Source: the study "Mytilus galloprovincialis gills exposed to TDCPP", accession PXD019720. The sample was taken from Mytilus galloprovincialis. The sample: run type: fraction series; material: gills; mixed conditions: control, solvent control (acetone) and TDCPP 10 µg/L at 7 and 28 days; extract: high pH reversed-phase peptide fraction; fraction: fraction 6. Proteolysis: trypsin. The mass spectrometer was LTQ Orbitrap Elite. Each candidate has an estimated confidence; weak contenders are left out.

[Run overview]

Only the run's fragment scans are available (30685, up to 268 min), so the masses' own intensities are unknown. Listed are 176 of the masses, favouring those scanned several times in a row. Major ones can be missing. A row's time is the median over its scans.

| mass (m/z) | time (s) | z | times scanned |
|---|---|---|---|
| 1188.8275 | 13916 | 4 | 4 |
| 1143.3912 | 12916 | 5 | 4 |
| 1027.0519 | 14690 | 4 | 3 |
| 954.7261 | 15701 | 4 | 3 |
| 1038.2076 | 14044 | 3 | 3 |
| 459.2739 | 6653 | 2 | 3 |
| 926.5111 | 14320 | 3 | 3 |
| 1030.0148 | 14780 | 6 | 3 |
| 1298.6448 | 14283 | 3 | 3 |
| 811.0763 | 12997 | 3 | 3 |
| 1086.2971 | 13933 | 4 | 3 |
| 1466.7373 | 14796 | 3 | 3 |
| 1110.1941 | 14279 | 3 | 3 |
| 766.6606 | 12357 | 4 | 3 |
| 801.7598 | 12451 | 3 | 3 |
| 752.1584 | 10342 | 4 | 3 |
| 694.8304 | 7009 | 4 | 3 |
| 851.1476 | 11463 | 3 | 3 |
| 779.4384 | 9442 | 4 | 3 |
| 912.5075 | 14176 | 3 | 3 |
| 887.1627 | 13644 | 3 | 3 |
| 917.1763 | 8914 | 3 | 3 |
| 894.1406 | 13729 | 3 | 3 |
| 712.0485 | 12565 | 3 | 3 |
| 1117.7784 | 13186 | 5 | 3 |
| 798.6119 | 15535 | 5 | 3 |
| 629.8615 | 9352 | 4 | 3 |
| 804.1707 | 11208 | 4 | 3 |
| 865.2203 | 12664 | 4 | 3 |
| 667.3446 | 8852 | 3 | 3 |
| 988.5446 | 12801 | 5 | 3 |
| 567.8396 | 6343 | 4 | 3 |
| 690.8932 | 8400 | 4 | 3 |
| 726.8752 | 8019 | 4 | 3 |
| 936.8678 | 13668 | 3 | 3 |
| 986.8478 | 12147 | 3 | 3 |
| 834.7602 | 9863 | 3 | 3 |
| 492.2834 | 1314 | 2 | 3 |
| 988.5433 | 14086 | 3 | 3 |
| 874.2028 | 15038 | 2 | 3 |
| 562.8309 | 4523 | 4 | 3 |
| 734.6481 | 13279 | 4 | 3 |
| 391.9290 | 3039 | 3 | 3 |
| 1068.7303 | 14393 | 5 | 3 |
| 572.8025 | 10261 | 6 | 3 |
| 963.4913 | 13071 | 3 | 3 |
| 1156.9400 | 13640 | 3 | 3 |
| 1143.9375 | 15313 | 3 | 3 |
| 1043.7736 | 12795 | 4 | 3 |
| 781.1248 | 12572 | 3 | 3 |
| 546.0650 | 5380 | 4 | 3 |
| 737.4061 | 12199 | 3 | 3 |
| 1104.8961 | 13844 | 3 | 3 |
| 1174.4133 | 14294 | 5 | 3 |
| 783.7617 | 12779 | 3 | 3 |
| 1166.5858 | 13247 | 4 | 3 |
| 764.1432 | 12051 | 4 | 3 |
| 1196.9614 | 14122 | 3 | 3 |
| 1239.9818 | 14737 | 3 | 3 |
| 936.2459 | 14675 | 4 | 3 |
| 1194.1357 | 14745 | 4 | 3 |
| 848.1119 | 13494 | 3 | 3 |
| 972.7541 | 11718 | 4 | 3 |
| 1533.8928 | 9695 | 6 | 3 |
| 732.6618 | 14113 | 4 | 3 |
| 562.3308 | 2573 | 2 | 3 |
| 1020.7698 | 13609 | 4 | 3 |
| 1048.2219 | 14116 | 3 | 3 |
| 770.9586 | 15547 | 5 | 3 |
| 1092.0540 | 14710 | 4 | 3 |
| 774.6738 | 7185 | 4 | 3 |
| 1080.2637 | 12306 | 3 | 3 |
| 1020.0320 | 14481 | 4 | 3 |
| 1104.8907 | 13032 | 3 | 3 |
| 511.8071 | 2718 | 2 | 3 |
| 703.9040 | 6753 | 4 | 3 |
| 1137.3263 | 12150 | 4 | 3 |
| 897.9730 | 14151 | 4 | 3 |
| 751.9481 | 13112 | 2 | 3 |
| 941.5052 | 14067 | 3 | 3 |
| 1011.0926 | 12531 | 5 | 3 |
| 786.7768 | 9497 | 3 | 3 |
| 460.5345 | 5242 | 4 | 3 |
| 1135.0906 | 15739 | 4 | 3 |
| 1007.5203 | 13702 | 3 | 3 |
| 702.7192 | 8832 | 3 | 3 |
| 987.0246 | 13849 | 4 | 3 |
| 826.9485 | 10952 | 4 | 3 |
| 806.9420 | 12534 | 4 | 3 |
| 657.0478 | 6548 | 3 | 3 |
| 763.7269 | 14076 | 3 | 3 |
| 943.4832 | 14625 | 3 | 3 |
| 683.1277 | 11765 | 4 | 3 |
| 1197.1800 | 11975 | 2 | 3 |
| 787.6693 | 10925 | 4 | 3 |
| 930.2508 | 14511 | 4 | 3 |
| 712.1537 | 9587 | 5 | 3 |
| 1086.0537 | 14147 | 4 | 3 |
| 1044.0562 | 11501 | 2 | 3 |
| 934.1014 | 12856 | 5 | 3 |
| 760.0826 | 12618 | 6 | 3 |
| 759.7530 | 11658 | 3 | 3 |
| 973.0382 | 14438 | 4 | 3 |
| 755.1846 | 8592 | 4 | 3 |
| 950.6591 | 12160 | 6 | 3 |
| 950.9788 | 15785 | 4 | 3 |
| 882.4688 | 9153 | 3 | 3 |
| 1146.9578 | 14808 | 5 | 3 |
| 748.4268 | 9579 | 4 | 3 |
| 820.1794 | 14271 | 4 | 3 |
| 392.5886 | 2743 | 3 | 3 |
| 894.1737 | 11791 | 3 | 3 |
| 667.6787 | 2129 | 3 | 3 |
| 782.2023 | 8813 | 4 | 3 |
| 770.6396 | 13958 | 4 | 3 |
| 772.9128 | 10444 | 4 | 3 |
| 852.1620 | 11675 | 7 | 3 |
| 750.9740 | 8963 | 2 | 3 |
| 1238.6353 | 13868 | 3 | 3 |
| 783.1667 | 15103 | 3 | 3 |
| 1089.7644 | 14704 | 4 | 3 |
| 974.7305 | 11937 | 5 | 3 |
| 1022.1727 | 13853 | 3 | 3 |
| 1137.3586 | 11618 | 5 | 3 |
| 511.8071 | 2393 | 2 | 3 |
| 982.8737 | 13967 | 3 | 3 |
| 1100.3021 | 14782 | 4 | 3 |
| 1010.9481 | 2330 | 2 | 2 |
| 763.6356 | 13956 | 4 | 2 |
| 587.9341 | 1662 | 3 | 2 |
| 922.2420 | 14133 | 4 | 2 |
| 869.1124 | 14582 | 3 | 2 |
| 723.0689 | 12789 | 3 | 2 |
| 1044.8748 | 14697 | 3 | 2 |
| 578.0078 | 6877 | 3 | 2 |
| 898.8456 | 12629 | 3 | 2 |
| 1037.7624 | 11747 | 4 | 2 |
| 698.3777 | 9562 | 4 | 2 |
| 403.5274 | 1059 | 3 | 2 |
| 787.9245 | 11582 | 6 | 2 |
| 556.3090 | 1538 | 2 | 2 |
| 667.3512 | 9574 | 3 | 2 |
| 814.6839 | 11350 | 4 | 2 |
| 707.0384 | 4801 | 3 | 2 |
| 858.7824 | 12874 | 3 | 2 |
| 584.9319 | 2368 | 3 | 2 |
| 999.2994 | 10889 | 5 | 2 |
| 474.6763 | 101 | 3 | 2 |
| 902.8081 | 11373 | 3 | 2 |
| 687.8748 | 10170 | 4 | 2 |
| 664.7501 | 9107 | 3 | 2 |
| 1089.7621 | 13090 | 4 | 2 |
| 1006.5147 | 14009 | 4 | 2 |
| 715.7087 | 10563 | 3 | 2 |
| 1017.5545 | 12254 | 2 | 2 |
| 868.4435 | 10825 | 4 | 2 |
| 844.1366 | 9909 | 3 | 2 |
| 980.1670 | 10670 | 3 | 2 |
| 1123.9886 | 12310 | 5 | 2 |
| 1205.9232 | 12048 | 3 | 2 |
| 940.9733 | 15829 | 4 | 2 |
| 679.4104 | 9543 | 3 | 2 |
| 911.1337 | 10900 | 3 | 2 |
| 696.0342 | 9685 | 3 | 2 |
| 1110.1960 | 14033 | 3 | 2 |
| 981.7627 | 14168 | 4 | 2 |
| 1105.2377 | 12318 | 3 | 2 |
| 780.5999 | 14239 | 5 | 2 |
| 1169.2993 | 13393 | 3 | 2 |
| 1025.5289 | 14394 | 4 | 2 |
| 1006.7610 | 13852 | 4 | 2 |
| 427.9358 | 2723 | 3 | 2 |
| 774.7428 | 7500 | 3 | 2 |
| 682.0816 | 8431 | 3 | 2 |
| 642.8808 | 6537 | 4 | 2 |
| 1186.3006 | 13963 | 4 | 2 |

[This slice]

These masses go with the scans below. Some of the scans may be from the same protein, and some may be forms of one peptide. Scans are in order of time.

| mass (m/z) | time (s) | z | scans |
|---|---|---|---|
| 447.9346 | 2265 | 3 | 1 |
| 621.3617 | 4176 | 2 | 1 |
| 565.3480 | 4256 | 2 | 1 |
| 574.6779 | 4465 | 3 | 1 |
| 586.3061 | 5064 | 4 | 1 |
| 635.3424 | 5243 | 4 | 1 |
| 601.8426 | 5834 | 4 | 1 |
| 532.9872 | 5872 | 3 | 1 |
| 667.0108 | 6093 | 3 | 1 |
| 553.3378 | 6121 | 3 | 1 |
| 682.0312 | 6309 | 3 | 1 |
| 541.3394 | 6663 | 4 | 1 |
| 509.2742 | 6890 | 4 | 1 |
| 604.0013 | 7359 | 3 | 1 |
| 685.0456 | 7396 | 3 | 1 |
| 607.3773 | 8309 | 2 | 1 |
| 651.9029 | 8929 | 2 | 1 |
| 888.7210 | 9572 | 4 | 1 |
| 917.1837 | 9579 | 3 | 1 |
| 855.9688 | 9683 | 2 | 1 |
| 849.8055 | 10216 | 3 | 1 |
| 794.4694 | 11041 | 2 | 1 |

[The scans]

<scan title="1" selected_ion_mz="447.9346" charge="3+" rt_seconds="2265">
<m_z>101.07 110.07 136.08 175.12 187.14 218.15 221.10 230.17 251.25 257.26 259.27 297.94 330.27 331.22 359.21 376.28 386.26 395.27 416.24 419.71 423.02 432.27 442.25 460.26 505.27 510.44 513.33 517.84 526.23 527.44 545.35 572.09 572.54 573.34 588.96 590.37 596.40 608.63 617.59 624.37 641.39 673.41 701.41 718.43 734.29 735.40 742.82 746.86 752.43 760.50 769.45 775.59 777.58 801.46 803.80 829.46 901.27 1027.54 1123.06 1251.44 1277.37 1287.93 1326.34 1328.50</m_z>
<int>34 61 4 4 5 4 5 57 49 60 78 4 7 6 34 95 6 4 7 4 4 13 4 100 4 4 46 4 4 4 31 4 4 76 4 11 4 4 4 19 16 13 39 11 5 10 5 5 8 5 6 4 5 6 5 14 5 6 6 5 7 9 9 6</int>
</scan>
Assignments: b2 460.26, y1 376.28, b3 573.34, imm(H) 110.07, tag ion 230.17, y2 513.33, b4 701.41, imm(Q) 101.07, b1 359.21, a3 545.35, y3-NH3 624.37, y3 641.39, b5 829.46, a4 673.41, a2 432.27, y4-NH3 752.43, a5 801.46, a1 331.22, y4 769.45, b2-H2O 442.25
Candidate sequences:
#1 [TMT6plex]-ETLQQHK[TMT6plex] 99%
Source protein: Heat shock protein 90kDa beta (MGAL_10B072105, A0A8B6BR27)

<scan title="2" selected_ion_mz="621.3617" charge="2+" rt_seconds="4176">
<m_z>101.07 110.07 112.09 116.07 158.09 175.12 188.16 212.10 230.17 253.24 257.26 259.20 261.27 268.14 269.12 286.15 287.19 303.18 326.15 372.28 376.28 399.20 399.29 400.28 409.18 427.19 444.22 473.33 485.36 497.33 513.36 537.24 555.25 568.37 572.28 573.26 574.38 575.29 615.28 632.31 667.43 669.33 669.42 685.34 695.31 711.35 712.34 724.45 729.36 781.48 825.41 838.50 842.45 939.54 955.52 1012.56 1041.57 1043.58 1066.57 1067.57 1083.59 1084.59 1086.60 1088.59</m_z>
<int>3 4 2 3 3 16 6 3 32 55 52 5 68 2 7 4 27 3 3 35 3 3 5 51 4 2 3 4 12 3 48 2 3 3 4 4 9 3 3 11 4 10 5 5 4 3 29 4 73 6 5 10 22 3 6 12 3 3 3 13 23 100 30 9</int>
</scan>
Assignments: y8 729.36, b2 400.28, b3 513.36, a2 372.28, tag ion 230.17, y8-NH3 712.34, b1 287.19, y9 842.45, y1 175.12, a3 485.36, y7 632.31, b8 838.50, int PGGG 269.12, b7 781.48, y10 955.52, y9-NH3 825.41, a1 259.20, y2-NH3 286.15, b5 667.43, b6 724.45, int PGGGG 326.15, y8-H2O 711.35, b9 939.54, y4-NH3 444.22, int PGG 212.10, y6 575.29, imm(Q) 101.07, y2 303.18, y7-NH3 615.28, y1-NH3 158.09, int PGGGGT 427.19, imm(R-NH3) 112.09
Candidate sequences:
#1 [TMT6plex]-GIIPGGGGTQR 99%
Source protein: Methylglutaconyl-CoA hydratase (MGAL_10B074848, A0A8B6DNE4)

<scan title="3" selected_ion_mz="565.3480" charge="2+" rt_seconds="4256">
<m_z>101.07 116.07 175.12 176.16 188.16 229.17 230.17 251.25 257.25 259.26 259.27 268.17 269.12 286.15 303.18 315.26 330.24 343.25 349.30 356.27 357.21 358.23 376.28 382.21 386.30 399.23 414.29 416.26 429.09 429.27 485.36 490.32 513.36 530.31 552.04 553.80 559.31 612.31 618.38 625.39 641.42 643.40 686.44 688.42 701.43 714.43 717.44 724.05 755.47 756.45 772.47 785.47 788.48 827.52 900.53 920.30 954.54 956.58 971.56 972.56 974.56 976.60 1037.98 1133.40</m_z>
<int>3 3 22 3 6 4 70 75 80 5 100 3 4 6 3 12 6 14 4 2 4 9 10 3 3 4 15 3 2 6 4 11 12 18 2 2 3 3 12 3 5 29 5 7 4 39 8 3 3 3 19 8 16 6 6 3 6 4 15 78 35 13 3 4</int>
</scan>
Assignments: tag ion 230.17, b5 714.43, b4 643.40, y1 175.12, y7 772.47, b3 530.31, b1 358.23, y2-NH3 286.15, b6 827.52, b2 429.27, a1 330.24, a5 686.44, y6 701.43, y3-NH3 399.23, int ATIA 357.21, imm(Q) 101.07, b4-H2O 625.39, y2 303.18, y3 416.26
Candidate sequences:
#1 [TMT6plex]-QATIALQR 70%
#2 [TMT6plex]-QATLALQR 30%
Leucine and isoleucine cannot be told apart here.
Source protein: Spectrin beta (MGAL_10B018928, A0A8B6F9T9)

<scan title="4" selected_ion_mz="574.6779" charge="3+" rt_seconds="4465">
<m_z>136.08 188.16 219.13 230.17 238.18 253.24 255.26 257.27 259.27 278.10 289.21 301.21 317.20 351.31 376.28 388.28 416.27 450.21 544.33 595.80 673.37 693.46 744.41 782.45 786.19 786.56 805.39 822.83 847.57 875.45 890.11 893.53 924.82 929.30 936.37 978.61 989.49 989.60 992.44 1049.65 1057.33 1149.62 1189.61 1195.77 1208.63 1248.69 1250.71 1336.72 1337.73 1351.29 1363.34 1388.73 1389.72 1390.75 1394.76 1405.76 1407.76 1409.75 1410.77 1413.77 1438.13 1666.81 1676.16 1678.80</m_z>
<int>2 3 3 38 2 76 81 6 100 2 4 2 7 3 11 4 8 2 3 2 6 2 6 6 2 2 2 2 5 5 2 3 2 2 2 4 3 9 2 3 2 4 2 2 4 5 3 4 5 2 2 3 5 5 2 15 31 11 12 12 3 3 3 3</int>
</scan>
Assignments: tag ion 230.17, y1 376.28, b2 416.27, b1 317.20, b5 744.41, b4 673.37, y3 847.57, b6 875.45, a2 388.28, y4 978.61, a1 289.21, b3 544.33, y5 1049.65, b7 989.49
Candidate sequences:
#1 [TMT6plex]-SVQEAMNK[TMT6plex]K[TMT6plex] 90%
Source protein: 6-phosphofructokinase (MGAL_10B043406, A0A8B6H991)

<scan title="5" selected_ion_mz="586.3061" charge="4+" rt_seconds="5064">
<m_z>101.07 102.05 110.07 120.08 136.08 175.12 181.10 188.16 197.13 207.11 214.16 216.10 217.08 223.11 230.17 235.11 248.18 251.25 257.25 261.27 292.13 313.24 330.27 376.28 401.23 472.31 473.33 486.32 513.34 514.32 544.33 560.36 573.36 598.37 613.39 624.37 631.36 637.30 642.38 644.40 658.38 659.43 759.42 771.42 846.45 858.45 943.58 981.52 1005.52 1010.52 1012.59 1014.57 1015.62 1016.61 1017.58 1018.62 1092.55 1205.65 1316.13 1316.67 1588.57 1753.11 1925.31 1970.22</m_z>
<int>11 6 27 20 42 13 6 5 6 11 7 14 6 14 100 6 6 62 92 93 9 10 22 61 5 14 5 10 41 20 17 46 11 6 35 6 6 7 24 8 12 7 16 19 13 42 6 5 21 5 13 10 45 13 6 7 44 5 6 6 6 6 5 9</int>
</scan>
Assignments: tag ion 230.17, y1 376.28, y7 1092.55, imm(Y) 136.08, y5 858.45, y2 513.34, imm(H) 110.07, y3 642.38, y6 1005.52, imm(F) 120.08, y4 771.42, int K[TMT6plex]AD 544.33, b5 759.42, b2 216.10, b6 846.45, int NK[TMT6plex]AD 658.38, b3 573.36, imm(Q) 101.07, b4 644.40, y9-NH3 1316.67, int K[TMT6plex]ADS 631.36, imm(E) 102.05, y3-H2O 624.37, y8 1205.65
Candidate sequences:
#1 TNK[TMT6plex]ADSYQISFSEEHK[TMT6plex] 99%
Source protein: Translocon-associated protein subunit delta (MGAL_10B033427, A0A8B6GCA5)

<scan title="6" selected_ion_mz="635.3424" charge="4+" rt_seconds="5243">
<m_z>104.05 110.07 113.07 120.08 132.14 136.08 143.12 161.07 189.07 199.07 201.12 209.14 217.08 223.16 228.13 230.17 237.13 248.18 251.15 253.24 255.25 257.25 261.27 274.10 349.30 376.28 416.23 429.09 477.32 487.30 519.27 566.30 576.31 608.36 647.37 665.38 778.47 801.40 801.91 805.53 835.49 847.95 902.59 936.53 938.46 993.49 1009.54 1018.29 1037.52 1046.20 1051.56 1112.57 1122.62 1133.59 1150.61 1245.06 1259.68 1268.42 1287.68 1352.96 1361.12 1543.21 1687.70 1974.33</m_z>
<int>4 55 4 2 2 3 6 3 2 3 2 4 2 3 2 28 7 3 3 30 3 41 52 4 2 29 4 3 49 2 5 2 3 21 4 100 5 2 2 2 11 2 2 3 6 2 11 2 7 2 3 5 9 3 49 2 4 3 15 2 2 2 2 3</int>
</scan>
Assignments: y4 665.38, imm(H) 110.07, y2 477.32, b8 1150.61, y1 376.28, tag ion 230.17, y3 608.36, b9 1287.68, y6 835.49, a7 1009.54, a8 1122.62, b7 1037.52, int HV 237.13, b6 938.46, y5 778.47, b7²⁺ 519.27, y4-H2O 647.37, int HV-CO 209.14, int DTG 274.10, imm(M) 104.05, b2 416.23, a9 1259.68, int GM-CO 161.07, int LH 251.15, b8-NH3 1133.59, y7 936.53, int TD-H2O 199.07, int LH-CO 223.16, y8 1051.56, int GIG 228.13, int VT 201.12, b12²⁺ 801.91, int TD 217.08, b5 801.40, int GM 189.07
Candidate sequences:
#1 [TMT6plex]-ADRDNHVLHVTDTGIGMTK[TMT6plex] 99%
Source protein: Heat shock protein 90kDa beta (MGAL_10B072105, A0A8B6BR27)

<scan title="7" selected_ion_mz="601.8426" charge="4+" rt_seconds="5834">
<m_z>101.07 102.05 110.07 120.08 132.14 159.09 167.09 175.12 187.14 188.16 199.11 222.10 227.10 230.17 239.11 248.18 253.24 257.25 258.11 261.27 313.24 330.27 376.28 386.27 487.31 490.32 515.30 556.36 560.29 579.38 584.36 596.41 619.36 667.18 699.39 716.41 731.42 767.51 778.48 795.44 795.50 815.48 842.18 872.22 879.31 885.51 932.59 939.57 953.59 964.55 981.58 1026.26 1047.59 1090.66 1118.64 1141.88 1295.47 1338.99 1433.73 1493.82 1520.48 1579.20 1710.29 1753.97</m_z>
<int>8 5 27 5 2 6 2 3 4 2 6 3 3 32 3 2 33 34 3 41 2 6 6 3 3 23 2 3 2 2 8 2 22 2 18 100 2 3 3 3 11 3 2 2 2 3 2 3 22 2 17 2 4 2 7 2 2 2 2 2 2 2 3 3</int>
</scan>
Assignments: y4 716.41, tag ion 230.17, imm(H) 110.07, y2 490.32, y3 619.36, a6 953.59, y4-NH3 699.39, b6 981.58, b5 795.50, imm(Q) 101.07, int PEK[TMT6plex] 584.36, b7 1118.64, imm(W) 159.09, int PE-CO 199.11, imm(E) 102.05, b11²⁺ 795.44, a5 767.51, int EK[TMT6plex] 487.31, int HT 239.11, int QE 258.11, int PE 227.10, b5-NH3 778.48, b1 386.27, y5 815.48, b3 596.41, b3-NH3 579.38, b6-NH3 964.55
Candidate sequences:
#1 [TMT6plex]-RPIAQWHTLQEVPEK[TMT6plex]N 99%
Source protein: Synaptotagmin-1 (MGAL_10B034808, A0A8B6EYT5)

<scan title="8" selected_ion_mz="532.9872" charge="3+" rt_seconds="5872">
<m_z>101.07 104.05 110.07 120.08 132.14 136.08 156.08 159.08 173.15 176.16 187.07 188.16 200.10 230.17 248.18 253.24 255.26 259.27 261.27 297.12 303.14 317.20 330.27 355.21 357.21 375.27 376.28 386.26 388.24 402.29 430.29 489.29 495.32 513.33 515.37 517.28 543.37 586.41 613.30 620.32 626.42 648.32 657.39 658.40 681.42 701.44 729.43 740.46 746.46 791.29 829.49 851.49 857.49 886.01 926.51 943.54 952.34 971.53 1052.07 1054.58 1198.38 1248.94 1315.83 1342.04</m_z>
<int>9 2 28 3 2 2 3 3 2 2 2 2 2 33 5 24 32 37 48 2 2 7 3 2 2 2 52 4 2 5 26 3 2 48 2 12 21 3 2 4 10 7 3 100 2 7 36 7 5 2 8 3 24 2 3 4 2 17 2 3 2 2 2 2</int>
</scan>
Assignments: b4 658.40, y1 376.28, y2 513.33, b5 729.43, tag ion 230.17, imm(H) 110.07, b2 430.29, b6 857.49, b3 543.37, b7 971.53, y3 626.42, imm(Q) 101.07, a6 829.49, b1 317.20, a5 701.44, y4 740.46, a2 402.29, a7 943.54, int DA-CO 159.08, y5-NH3 851.49, y7 1054.58, int DA 187.07, a3 515.37, int AQ 200.10, y2-H2O 495.32
Candidate sequences:
#1 [TMT6plex]-SLIDAQNLHK[TMT6plex] 99%
Source protein: Spectrin beta (MGAL_10B018928, A0A8B6F9T9)

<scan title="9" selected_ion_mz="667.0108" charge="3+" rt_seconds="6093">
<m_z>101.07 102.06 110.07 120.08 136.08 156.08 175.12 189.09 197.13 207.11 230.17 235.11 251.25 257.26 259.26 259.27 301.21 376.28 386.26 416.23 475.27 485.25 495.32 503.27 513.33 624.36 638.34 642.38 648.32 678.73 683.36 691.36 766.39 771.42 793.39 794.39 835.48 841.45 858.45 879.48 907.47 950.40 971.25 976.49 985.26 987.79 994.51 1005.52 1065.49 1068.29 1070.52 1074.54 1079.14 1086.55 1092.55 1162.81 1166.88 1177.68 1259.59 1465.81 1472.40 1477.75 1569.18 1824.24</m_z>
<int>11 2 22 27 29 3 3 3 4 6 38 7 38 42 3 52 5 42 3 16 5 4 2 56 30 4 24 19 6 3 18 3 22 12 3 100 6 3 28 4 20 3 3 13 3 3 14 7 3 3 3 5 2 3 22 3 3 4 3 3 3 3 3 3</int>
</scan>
Against scan 5, this peptide measures about 343.18 Da lighter. The peaks in common include that scan's y1, y2, y3, y4, y5, y6 and y7. Moved by the same mass: scan 5's b4 to 301.21 (b1 here), b5 to 416.23 (b2 here), b6 to 503.27 (b3 here).
Assignments: b5 794.39, b3 503.27, y1 376.28, tag ion 230.17, y2 513.33, imm(Y) 136.08, y5 858.45, imm(F) 120.08, imm(H) 110.07, a5 766.39, y7 1092.55, b6 907.47, y3 642.38, b2 416.23, b7 994.51, b7-H2O 976.49, y4 771.42, imm(Q) 101.07, y6 1005.52, int SF 235.11, int SF-CO 207.11, b4-H2O 648.32, a3 475.27, b1 301.21, y7-H2O 1074.54, a6 879.48, b3-H2O 485.25, y3-H2O 624.36, imm(E) 102.06
Candidate sequences:
#1 [TMT6plex]-ADSYQISFSEEHK[TMT6plex] 99%
Source protein: Translocon-associated protein subunit delta (MGAL_10B033427, A0A8B6GCA5)

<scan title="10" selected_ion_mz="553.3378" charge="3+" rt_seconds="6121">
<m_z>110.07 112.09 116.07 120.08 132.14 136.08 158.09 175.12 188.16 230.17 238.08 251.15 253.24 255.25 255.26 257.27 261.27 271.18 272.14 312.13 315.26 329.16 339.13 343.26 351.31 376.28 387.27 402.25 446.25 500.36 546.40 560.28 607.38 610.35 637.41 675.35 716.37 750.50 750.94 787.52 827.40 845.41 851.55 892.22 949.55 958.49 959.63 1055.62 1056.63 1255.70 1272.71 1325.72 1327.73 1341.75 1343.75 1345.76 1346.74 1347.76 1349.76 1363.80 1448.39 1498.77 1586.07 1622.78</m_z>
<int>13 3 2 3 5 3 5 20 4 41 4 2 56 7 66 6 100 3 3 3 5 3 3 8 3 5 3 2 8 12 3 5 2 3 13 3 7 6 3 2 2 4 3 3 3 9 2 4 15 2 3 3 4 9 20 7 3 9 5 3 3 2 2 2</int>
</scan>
Assignments: tag ion 230.17, y1 175.12, y9 958.49, b1 343.26, y7 716.37, y1-NH3 158.09, y5 560.28, a1 315.26, y8 845.41, imm(R-NH3) 112.09, y3-NH3 329.16, y2-NH3 272.14, b7²⁺ 607.38, y8-H2O 827.40
Candidate sequences:
#1 [TMT6plex]-LK[TMT6plex]LEGVDVGNR 90%
Source protein: Tetratricopeptide repeat protein 38 (MGAL_10B010640, A0A8B6H1I0)

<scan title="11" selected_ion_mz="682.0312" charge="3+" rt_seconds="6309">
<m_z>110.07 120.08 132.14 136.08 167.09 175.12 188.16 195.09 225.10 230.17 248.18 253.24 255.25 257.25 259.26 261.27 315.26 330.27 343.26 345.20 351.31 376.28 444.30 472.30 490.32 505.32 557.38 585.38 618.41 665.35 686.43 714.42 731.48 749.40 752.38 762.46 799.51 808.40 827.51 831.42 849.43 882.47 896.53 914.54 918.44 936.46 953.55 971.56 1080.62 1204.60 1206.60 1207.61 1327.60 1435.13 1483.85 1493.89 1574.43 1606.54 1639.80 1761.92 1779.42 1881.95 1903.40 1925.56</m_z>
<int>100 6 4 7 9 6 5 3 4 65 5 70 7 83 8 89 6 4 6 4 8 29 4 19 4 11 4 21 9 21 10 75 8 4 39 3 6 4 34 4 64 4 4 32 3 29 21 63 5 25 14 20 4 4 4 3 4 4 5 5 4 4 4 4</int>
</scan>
Assignments: imm(H) 110.07, b4 714.42, tag ion 230.17, y5 849.43, b7 971.56, y4 752.38, b5 827.51, b6 914.54, y1 376.28, y6 936.46, b3 585.38, y3 665.35, b7-H2O 953.55, b2 472.30, y2 505.32, a4 686.43, int GH-CO 167.09, a5 799.51, b1 343.26, a1 315.26, int HS 225.10, a3 557.38, a2 444.30, b6-H2O 896.53, y5-H2O 831.42, int GH 195.09
Candidate sequences:
#1 [TMT6plex]-LELEISGHSPSC[Carbamidomethyl]EK[TMT6plex] 99%
Source protein: Spectrin beta (MGAL_10B018928, A0A8B6F9T9)

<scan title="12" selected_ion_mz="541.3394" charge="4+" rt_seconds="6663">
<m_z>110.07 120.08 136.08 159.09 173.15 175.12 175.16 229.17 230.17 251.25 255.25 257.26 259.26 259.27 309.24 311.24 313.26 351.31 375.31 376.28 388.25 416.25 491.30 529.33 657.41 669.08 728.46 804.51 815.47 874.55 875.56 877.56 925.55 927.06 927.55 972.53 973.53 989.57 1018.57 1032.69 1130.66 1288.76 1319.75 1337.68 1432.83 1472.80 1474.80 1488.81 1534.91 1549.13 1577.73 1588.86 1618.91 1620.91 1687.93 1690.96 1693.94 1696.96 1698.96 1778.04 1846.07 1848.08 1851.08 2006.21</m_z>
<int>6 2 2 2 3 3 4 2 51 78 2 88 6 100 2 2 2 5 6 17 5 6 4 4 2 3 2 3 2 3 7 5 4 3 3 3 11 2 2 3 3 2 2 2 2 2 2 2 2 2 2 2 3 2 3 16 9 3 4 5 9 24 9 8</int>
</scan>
Assignments: tag ion 230.17, y1 376.28, b1 416.25, a1 388.25, b2 529.33, y2 491.30, b5 1130.66, y5 1032.69, imm(W) 159.09
Candidate sequences:
#1 [TMT6plex]-WLK[TMT6plex]EDALK[TMT6plex]DK[TMT6plex] 90%
Source protein: Heat shock protein 90kDa beta (MGAL_10B072105, A0A8B6BR27)

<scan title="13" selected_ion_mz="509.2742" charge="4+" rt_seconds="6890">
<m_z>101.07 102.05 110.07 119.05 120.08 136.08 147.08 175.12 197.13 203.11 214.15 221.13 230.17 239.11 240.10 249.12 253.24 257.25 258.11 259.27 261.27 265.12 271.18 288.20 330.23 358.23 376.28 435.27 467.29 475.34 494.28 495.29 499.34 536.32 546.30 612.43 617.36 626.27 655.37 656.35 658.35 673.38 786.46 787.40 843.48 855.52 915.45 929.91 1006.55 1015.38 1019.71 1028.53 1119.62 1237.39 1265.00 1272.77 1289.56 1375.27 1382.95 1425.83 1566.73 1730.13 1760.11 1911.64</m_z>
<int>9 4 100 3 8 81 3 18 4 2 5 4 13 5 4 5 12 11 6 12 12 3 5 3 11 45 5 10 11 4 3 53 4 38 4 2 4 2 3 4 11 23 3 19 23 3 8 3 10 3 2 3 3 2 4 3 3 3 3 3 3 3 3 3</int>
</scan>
Assignments: imm(H) 110.07, imm(Y) 136.08, b2 495.29, b1 358.23, y4 536.32, y5 673.38, y7 843.48, b4 787.40, y1 175.12, tag ion 230.17, a2 467.29, a1 330.23, b3 658.35, y8 1006.55, y3 435.27, imm(Q) 101.07, imm(F) 120.08, b5 915.45, int EQ 258.11, y2-NH3 271.18, int HT 239.11, int TF 249.12, imm(E) 102.05, int TF-CO 221.13, int EQ-H2O 240.10, y5-NH3 656.35, y5-H2O 655.37, y6 786.46, b6 1028.53, y9 1119.62, y2 288.20
Candidate sequences:
#1 [TMT6plex]-QHYEQLYGLHTFLR 99%
Source protein: Spectrin beta (MGAL_10B018928, A0A8B6F9T9)

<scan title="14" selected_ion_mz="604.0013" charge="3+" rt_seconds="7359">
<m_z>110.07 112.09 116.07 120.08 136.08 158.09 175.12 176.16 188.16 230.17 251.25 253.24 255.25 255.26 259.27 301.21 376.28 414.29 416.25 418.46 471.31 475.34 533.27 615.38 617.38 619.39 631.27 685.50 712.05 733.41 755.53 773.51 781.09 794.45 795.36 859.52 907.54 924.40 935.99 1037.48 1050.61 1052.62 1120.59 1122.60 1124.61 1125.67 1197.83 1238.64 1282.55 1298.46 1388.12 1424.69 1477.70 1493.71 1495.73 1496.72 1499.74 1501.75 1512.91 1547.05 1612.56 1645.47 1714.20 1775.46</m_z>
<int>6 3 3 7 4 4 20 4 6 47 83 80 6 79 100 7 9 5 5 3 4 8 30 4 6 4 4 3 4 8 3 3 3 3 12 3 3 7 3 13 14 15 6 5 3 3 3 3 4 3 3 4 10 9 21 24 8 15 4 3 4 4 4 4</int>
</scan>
Assignments: tag ion 230.17, y4 533.27, y1 175.12, y8 1037.48, y6 795.36, imm(F) 120.08, y7 924.40, b1 416.25, y1-NH3 158.09, y5-NH3 631.27, imm(R-NH3) 112.09, b2 773.51
Candidate sequences:
#1 [TMT6plex]-WK[TMT6plex]IEFDTQER 90%
Source protein: NADH dehydrogenase [ubiquinone] iron-sulfur protein 4, mitochondrial (MGAL_10B053330, A0A8B6BM85)

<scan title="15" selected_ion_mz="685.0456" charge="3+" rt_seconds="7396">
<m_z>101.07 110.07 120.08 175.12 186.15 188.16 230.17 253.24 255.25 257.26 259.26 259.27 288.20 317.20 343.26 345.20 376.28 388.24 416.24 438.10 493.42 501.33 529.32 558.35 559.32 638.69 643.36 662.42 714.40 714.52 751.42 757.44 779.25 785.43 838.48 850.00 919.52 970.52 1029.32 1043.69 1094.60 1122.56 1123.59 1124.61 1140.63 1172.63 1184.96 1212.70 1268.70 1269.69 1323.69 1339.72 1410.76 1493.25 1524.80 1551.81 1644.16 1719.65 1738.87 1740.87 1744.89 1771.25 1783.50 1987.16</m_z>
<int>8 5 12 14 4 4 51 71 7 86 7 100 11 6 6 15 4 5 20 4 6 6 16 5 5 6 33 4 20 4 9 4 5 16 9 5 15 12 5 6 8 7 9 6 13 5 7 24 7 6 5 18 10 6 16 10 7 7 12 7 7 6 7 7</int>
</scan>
Assignments: tag ion 230.17, b4 643.36, b5 714.40, b2 416.24, y9 1339.72, b3 529.32, b6 785.43, y11 1524.80, y5-NH3 919.52, b1 345.20, y1 175.12, y7 1140.63, imm(F) 120.08, b8 970.52, y10 1410.76, imm(Q) 101.07, y8 1268.70, a1 317.20, a3 501.33, a2 388.24, a6 757.44, y3-NH3 662.42
Candidate sequences:
#1 [TMT6plex]-DALNAAQGFQEFK[TMT6plex]R 99%
Source protein: Spectrin beta (MGAL_10B018928, A0A8B6F9T9)

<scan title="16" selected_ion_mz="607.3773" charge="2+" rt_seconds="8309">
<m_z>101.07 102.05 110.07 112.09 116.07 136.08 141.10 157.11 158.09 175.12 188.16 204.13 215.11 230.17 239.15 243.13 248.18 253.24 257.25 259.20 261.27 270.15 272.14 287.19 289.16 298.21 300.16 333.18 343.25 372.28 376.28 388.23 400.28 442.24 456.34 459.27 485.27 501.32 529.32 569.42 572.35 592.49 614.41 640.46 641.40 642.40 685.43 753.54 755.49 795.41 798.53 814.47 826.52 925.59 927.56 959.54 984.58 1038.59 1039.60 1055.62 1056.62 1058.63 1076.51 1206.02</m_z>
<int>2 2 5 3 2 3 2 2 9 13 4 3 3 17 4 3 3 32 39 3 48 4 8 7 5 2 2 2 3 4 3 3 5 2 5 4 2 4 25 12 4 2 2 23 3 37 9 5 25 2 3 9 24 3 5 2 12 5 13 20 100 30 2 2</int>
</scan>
Assignments: b4 642.40, b5 755.49, b3 529.32, b6 826.52, tag ion 230.17, y1 175.12, y7 685.43, y1-NH3 158.09, y8 814.47, y3-NH3 272.14, b1 287.19, y9 927.56, b2 400.28, y3 289.16, a2 372.28, a3 501.32, y6 572.35, y5 459.27, y4 388.23, a6 798.53, imm(R-NH3) 112.09, a1 259.20, b7 925.59, y2-NH3 215.11, y5-NH3 442.24, y1-H2O 157.11, a4 614.41, imm(E) 102.05, int LLA 298.21
Candidate sequences:
#1 [TMT6plex]-GLELLAVGGR 99%
Source protein: tRNA (Cytosine34-C5)-methyltransferase (MGAL_10B030789, A0A8B6GT13)

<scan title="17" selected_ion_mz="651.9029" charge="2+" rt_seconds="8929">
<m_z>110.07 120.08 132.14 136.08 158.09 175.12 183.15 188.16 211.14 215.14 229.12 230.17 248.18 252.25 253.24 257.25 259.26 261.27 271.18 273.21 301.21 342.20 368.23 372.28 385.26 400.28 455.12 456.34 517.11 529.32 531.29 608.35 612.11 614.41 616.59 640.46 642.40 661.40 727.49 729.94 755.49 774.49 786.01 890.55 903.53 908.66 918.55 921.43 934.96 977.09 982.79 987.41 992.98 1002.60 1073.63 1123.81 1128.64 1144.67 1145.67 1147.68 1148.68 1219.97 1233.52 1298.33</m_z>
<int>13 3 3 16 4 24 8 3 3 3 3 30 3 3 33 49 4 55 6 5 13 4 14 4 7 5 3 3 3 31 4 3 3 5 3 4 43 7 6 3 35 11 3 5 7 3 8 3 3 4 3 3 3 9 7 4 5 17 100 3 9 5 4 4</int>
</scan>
Assignments: b4 642.40, b5 755.49, b3 529.32, tag ion 230.17, y1 175.12, imm(Y) 136.08, y3-NH3 368.23, b1 301.21, y6 774.49, y8 1002.60, b6 918.55, y7 903.53, y5 661.40, y3 385.26, a5 727.49, y2-NH3 271.18, a1 273.21, a4 614.41, a6 890.55, b2 400.28, int VEL 342.20, a2 372.28, y4-NH3 531.29, y1-NH3 158.09
Candidate sequences:
#1 [TMT6plex]-AVELLYPIR 99%
Source protein: Tetratricopeptide repeat protein 38 (MGAL_10B010640, A0A8B6H1I0)

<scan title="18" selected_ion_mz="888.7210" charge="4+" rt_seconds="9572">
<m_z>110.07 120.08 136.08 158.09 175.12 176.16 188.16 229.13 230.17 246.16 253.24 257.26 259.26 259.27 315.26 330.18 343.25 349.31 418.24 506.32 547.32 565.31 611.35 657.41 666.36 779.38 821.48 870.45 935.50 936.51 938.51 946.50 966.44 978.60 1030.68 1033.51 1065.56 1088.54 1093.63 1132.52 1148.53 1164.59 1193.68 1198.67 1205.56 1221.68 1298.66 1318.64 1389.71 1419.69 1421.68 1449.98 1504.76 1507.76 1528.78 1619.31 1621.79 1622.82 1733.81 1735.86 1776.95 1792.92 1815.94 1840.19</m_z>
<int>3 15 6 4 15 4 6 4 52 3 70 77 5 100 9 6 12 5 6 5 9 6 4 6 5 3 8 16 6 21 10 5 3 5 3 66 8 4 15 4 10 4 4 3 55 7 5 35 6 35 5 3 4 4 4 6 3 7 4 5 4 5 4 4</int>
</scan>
Assignments: y9 1033.51, y11 1205.56, tag ion 230.17, y12 1318.64, y13 1419.69, y8 870.45, y1 175.12, imm(F) 120.08, b5 1093.63, b1 343.25, y10 1148.53, b5²⁺ 547.32, a1 315.26, b6 1221.68, y5 565.31, y4 418.24, imm(Y) 136.08, y3-NH3 330.18, b4 978.60, b2 506.32, y6 666.36, y1-NH3 158.09, y14 1776.95, y2-NH3 229.13, b6²⁺ 611.35, y2 246.16
Candidate sequences:
#1 [TMT6plex]-LYK[TMT6plex]DDQPLDDNK[TMT6plex]TLGDYGFTFATAR 99%
Source protein: Elongin-B (MGAL_10B029034, A0A8B6FP56)

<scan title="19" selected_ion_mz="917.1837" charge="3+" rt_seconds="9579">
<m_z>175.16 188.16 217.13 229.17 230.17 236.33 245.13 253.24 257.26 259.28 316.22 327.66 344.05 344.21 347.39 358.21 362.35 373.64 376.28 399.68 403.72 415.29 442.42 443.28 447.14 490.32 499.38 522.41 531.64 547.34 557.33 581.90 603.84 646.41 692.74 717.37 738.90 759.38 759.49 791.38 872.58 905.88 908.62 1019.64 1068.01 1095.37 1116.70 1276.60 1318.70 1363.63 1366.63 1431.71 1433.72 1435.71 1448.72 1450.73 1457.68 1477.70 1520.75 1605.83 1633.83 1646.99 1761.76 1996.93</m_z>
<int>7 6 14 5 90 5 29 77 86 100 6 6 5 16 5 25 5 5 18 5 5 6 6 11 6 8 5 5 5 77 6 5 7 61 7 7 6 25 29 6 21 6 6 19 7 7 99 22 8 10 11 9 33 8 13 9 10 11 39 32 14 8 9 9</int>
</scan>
Assignments: y8 1116.70, tag ion 230.17, y3 547.34, y4 646.41, b10 1520.75, b9 1433.72, y5 759.49, int PF 245.13, b5 759.38, int IPF 358.21, y6 872.58, y7 1019.64, y1 376.28, b1 344.21, b11 1633.83, int PF-CO 217.13, b2 443.28, y2 490.32, b8 1318.70, b9²⁺ 717.37, b3 557.33, a1 316.22, a2 415.29
Candidate sequences:
#1 [TMT6plex]-NVNSDK[TMT6plex]SDDSIPFLLVGNK[TMT6plex] 99%
Source protein: small monomeric GTPase (MGAL_10B004323, A0A8B6BKG8)

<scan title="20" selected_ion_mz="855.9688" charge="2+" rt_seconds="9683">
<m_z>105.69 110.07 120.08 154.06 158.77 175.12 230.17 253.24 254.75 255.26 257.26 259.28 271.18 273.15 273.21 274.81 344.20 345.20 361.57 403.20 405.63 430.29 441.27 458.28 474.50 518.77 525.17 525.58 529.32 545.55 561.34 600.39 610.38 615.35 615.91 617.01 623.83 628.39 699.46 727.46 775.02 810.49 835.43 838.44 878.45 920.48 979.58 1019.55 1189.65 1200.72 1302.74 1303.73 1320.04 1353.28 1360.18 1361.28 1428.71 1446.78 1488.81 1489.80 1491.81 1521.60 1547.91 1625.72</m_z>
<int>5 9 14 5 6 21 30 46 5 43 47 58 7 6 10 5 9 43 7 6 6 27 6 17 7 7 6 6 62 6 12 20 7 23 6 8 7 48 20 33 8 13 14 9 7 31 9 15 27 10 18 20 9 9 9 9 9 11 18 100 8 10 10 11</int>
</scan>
Assignments: b3 529.32, b4 628.39, b1 345.20, b5 727.46, y8-CH4SO 920.48, tag ion 230.17, a2 430.29, y11-CH4SO 1189.65, y1 175.12, y12-CH4SO isotope 1303.73, a4 600.39, a5 699.46, y12-CH4SO 1302.74, b2 458.28, y9-CH4SO 1019.55, imm(F) 120.08, b6-CH4SO 810.49, y5 561.34, y2-NH3 271.18, b4-H2O 610.38
Candidate sequences:
#1 [TMT6plex]-DLAVVM[Oxidation]FETATLR 99%
Source protein: Heat shock protein 90kDa beta (MGAL_10B072105, A0A8B6BR27)

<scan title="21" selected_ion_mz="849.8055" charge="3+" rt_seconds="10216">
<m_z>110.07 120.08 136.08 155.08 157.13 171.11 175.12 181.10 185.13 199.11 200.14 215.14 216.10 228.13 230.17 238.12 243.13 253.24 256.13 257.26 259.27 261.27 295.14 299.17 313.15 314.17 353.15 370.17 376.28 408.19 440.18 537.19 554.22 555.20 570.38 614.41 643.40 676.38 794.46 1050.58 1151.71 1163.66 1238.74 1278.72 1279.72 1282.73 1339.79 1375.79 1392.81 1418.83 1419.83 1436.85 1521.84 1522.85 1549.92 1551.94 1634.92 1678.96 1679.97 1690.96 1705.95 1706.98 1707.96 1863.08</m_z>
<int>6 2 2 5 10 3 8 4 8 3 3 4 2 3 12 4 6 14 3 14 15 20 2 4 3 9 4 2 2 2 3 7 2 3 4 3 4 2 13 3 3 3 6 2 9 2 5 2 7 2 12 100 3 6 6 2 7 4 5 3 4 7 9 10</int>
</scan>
Assignments: y10 1436.85, y6 794.46, tag ion 230.17, y10-NH3 1419.83, y14 1863.08, int IA-CO 157.13, int AIE 314.17, int IA 185.13, y1 175.12, y11 1549.92, y8 1238.74, int IE 243.13, y12 isotope 1679.97, int GP 155.08, y9 1339.79, int GPT-H2O 238.12, int PT-H2O 181.10, int IE-CO 215.14, int PTSK[TMT6plex] 643.40, int NIA 299.17, y12 1678.96, b6-NH3 555.20, int NI 228.13, y7 1151.71, int PTN 313.15, int PT 199.11, int GPT 256.13, int NI-CO 200.14, int PT-CO 171.11, b5-H2O 440.18, y10-H2O 1418.83, int GPTN 370.17, int TN 216.10, int PFY 408.19, int PTN-H2O 295.14, imm(Y) 136.08, b6-H2O 554.22, imm(F) 120.08
Candidate sequences:
#1 SDGPTNIAIELPTSK[TMT6plex]PFYLVR 90%
Source protein: Apextrin C-terminal domain-containing protein (MGAL_10B090758, A0A8B6ER85)

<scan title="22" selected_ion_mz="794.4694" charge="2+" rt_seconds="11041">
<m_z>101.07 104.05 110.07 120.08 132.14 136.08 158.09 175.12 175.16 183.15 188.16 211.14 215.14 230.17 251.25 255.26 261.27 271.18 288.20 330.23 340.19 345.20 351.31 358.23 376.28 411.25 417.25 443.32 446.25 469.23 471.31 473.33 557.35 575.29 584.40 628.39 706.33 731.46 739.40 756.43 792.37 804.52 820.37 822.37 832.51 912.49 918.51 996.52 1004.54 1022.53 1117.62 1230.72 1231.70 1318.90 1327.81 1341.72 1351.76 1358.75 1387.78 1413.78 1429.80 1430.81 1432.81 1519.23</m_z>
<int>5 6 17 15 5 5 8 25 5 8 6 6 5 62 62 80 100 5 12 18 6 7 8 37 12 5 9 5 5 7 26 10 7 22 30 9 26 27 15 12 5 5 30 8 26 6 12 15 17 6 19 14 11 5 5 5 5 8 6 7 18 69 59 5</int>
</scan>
Assignments: -
Candidate sequences: unassigned

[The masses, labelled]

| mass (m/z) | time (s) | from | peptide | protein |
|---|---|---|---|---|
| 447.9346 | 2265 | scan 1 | [TMT6plex]-ETLQQHK[TMT6plex] | Heat shock protein 90kDa beta (A0A8B6BR27) |
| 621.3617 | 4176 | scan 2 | [TMT6plex]-GIIPGGGGTQR | Methylglutaconyl-CoA hydratase (A0A8B6DNE4) |
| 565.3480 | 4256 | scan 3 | [TMT6plex]-QATIALQR (I or L uncertain) | Spectrin beta (A0A8B6F9T9) |
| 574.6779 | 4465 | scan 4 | [TMT6plex]-SVQEAMNK[TMT6plex]K[TMT6plex] | 6-phosphofructokinase (A0A8B6H991) |
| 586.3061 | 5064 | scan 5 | TNK[TMT6plex]ADSYQISFSEEHK[TMT6plex] | Translocon-associated protein subunit delta (A0A8B6GCA5) |
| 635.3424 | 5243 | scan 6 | [TMT6plex]-ADRDNHVLHVTDTGIGMTK[TMT6plex] | Heat shock protein 90kDa beta (A0A8B6BR27) |
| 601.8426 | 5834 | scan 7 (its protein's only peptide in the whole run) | [TMT6plex]-RPIAQWHTLQEVPEK[TMT6plex]N | Synaptotagmin-1 (A0A8B6EYT5) (rests on one peptide) |
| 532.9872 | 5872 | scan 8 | [TMT6plex]-SLIDAQNLHK[TMT6plex] | Spectrin beta (A0A8B6F9T9) |
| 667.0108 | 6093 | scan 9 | [TMT6plex]-ADSYQISFSEEHK[TMT6plex] | Translocon-associated protein subunit delta (A0A8B6GCA5) |
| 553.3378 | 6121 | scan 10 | [TMT6plex]-LK[TMT6plex]LEGVDVGNR | Tetratricopeptide repeat protein 38 (A0A8B6H1I0) |
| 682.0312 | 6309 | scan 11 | [TMT6plex]-LELEISGHSPSC[Carbamidomethyl]EK[TMT6plex] | Spectrin beta (A0A8B6F9T9) |
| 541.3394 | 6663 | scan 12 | [TMT6plex]-WLK[TMT6plex]EDALK[TMT6plex]DK[TMT6plex] | Heat shock protein 90kDa beta (A0A8B6BR27) |
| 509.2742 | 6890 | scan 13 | [TMT6plex]-QHYEQLYGLHTFLR | Spectrin beta (A0A8B6F9T9) |
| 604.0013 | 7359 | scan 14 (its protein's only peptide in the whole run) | [TMT6plex]-WK[TMT6plex]IEFDTQER | NADH dehydrogenase [ubiquinone] iron-sulfur protein 4, mitochondrial (A0A8B6BM85) (rests on one peptide) |
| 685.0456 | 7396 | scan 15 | [TMT6plex]-DALNAAQGFQEFK[TMT6plex]R | Spectrin beta (A0A8B6F9T9) |
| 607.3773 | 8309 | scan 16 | [TMT6plex]-GLELLAVGGR | tRNA (Cytosine34-C5)-methyltransferase (A0A8B6GT13) |
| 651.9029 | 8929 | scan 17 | [TMT6plex]-AVELLYPIR | Tetratricopeptide repeat protein 38 (A0A8B6H1I0) |
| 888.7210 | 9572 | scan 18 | [TMT6plex]-LYK[TMT6plex]DDQPLDDNK[TMT6plex]TLGDYGFTFATAR | Elongin-B (A0A8B6FP56) |
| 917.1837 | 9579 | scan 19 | [TMT6plex]-NVNSDK[TMT6plex]SDDSIPFLLVGNK[TMT6plex] | small monomeric GTPase (A0A8B6BKG8) |
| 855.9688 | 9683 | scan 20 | [TMT6plex]-DLAVVM[Oxidation]FETATLR | Heat shock protein 90kDa beta (A0A8B6BR27) |
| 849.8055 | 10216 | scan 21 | SDGPTNIAIELPTSK[TMT6plex]PFYLVR | Apextrin C-terminal domain-containing protein (A0A8B6ER85) |
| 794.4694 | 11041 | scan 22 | unassigned | - |

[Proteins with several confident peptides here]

- Scans 1, 6, 12 and 20: 4 peptides of Heat shock protein 90kDa beta (MGAL_10B072105, A0A8B6BR27). These scans cover residues 142-160, 458-464, 629-638 and 720-732 of its 1209 residues.
- Scans 3, 8, 11, 13 and 15: 5 peptides of Spectrin beta (MGAL_10B018928, A0A8B6F9T9). These scans cover residues 1091-1098, 1369-1382, 1617-1626, 1631-1644 and 2110-2123 of its 2377 residues.
- Scans 5 and 9: 2 peptides of Translocon-associated protein subunit delta (MGAL_10B033427, A0A8B6GCA5). These scans cover residues 79-94 of its 173 residues.
- Scans 10 and 17: 2 peptides of Tetratricopeptide repeat protein 38 (MGAL_10B010640, A0A8B6H1I0). These scans cover residues 300-310 and 393-401 of its 467 residues.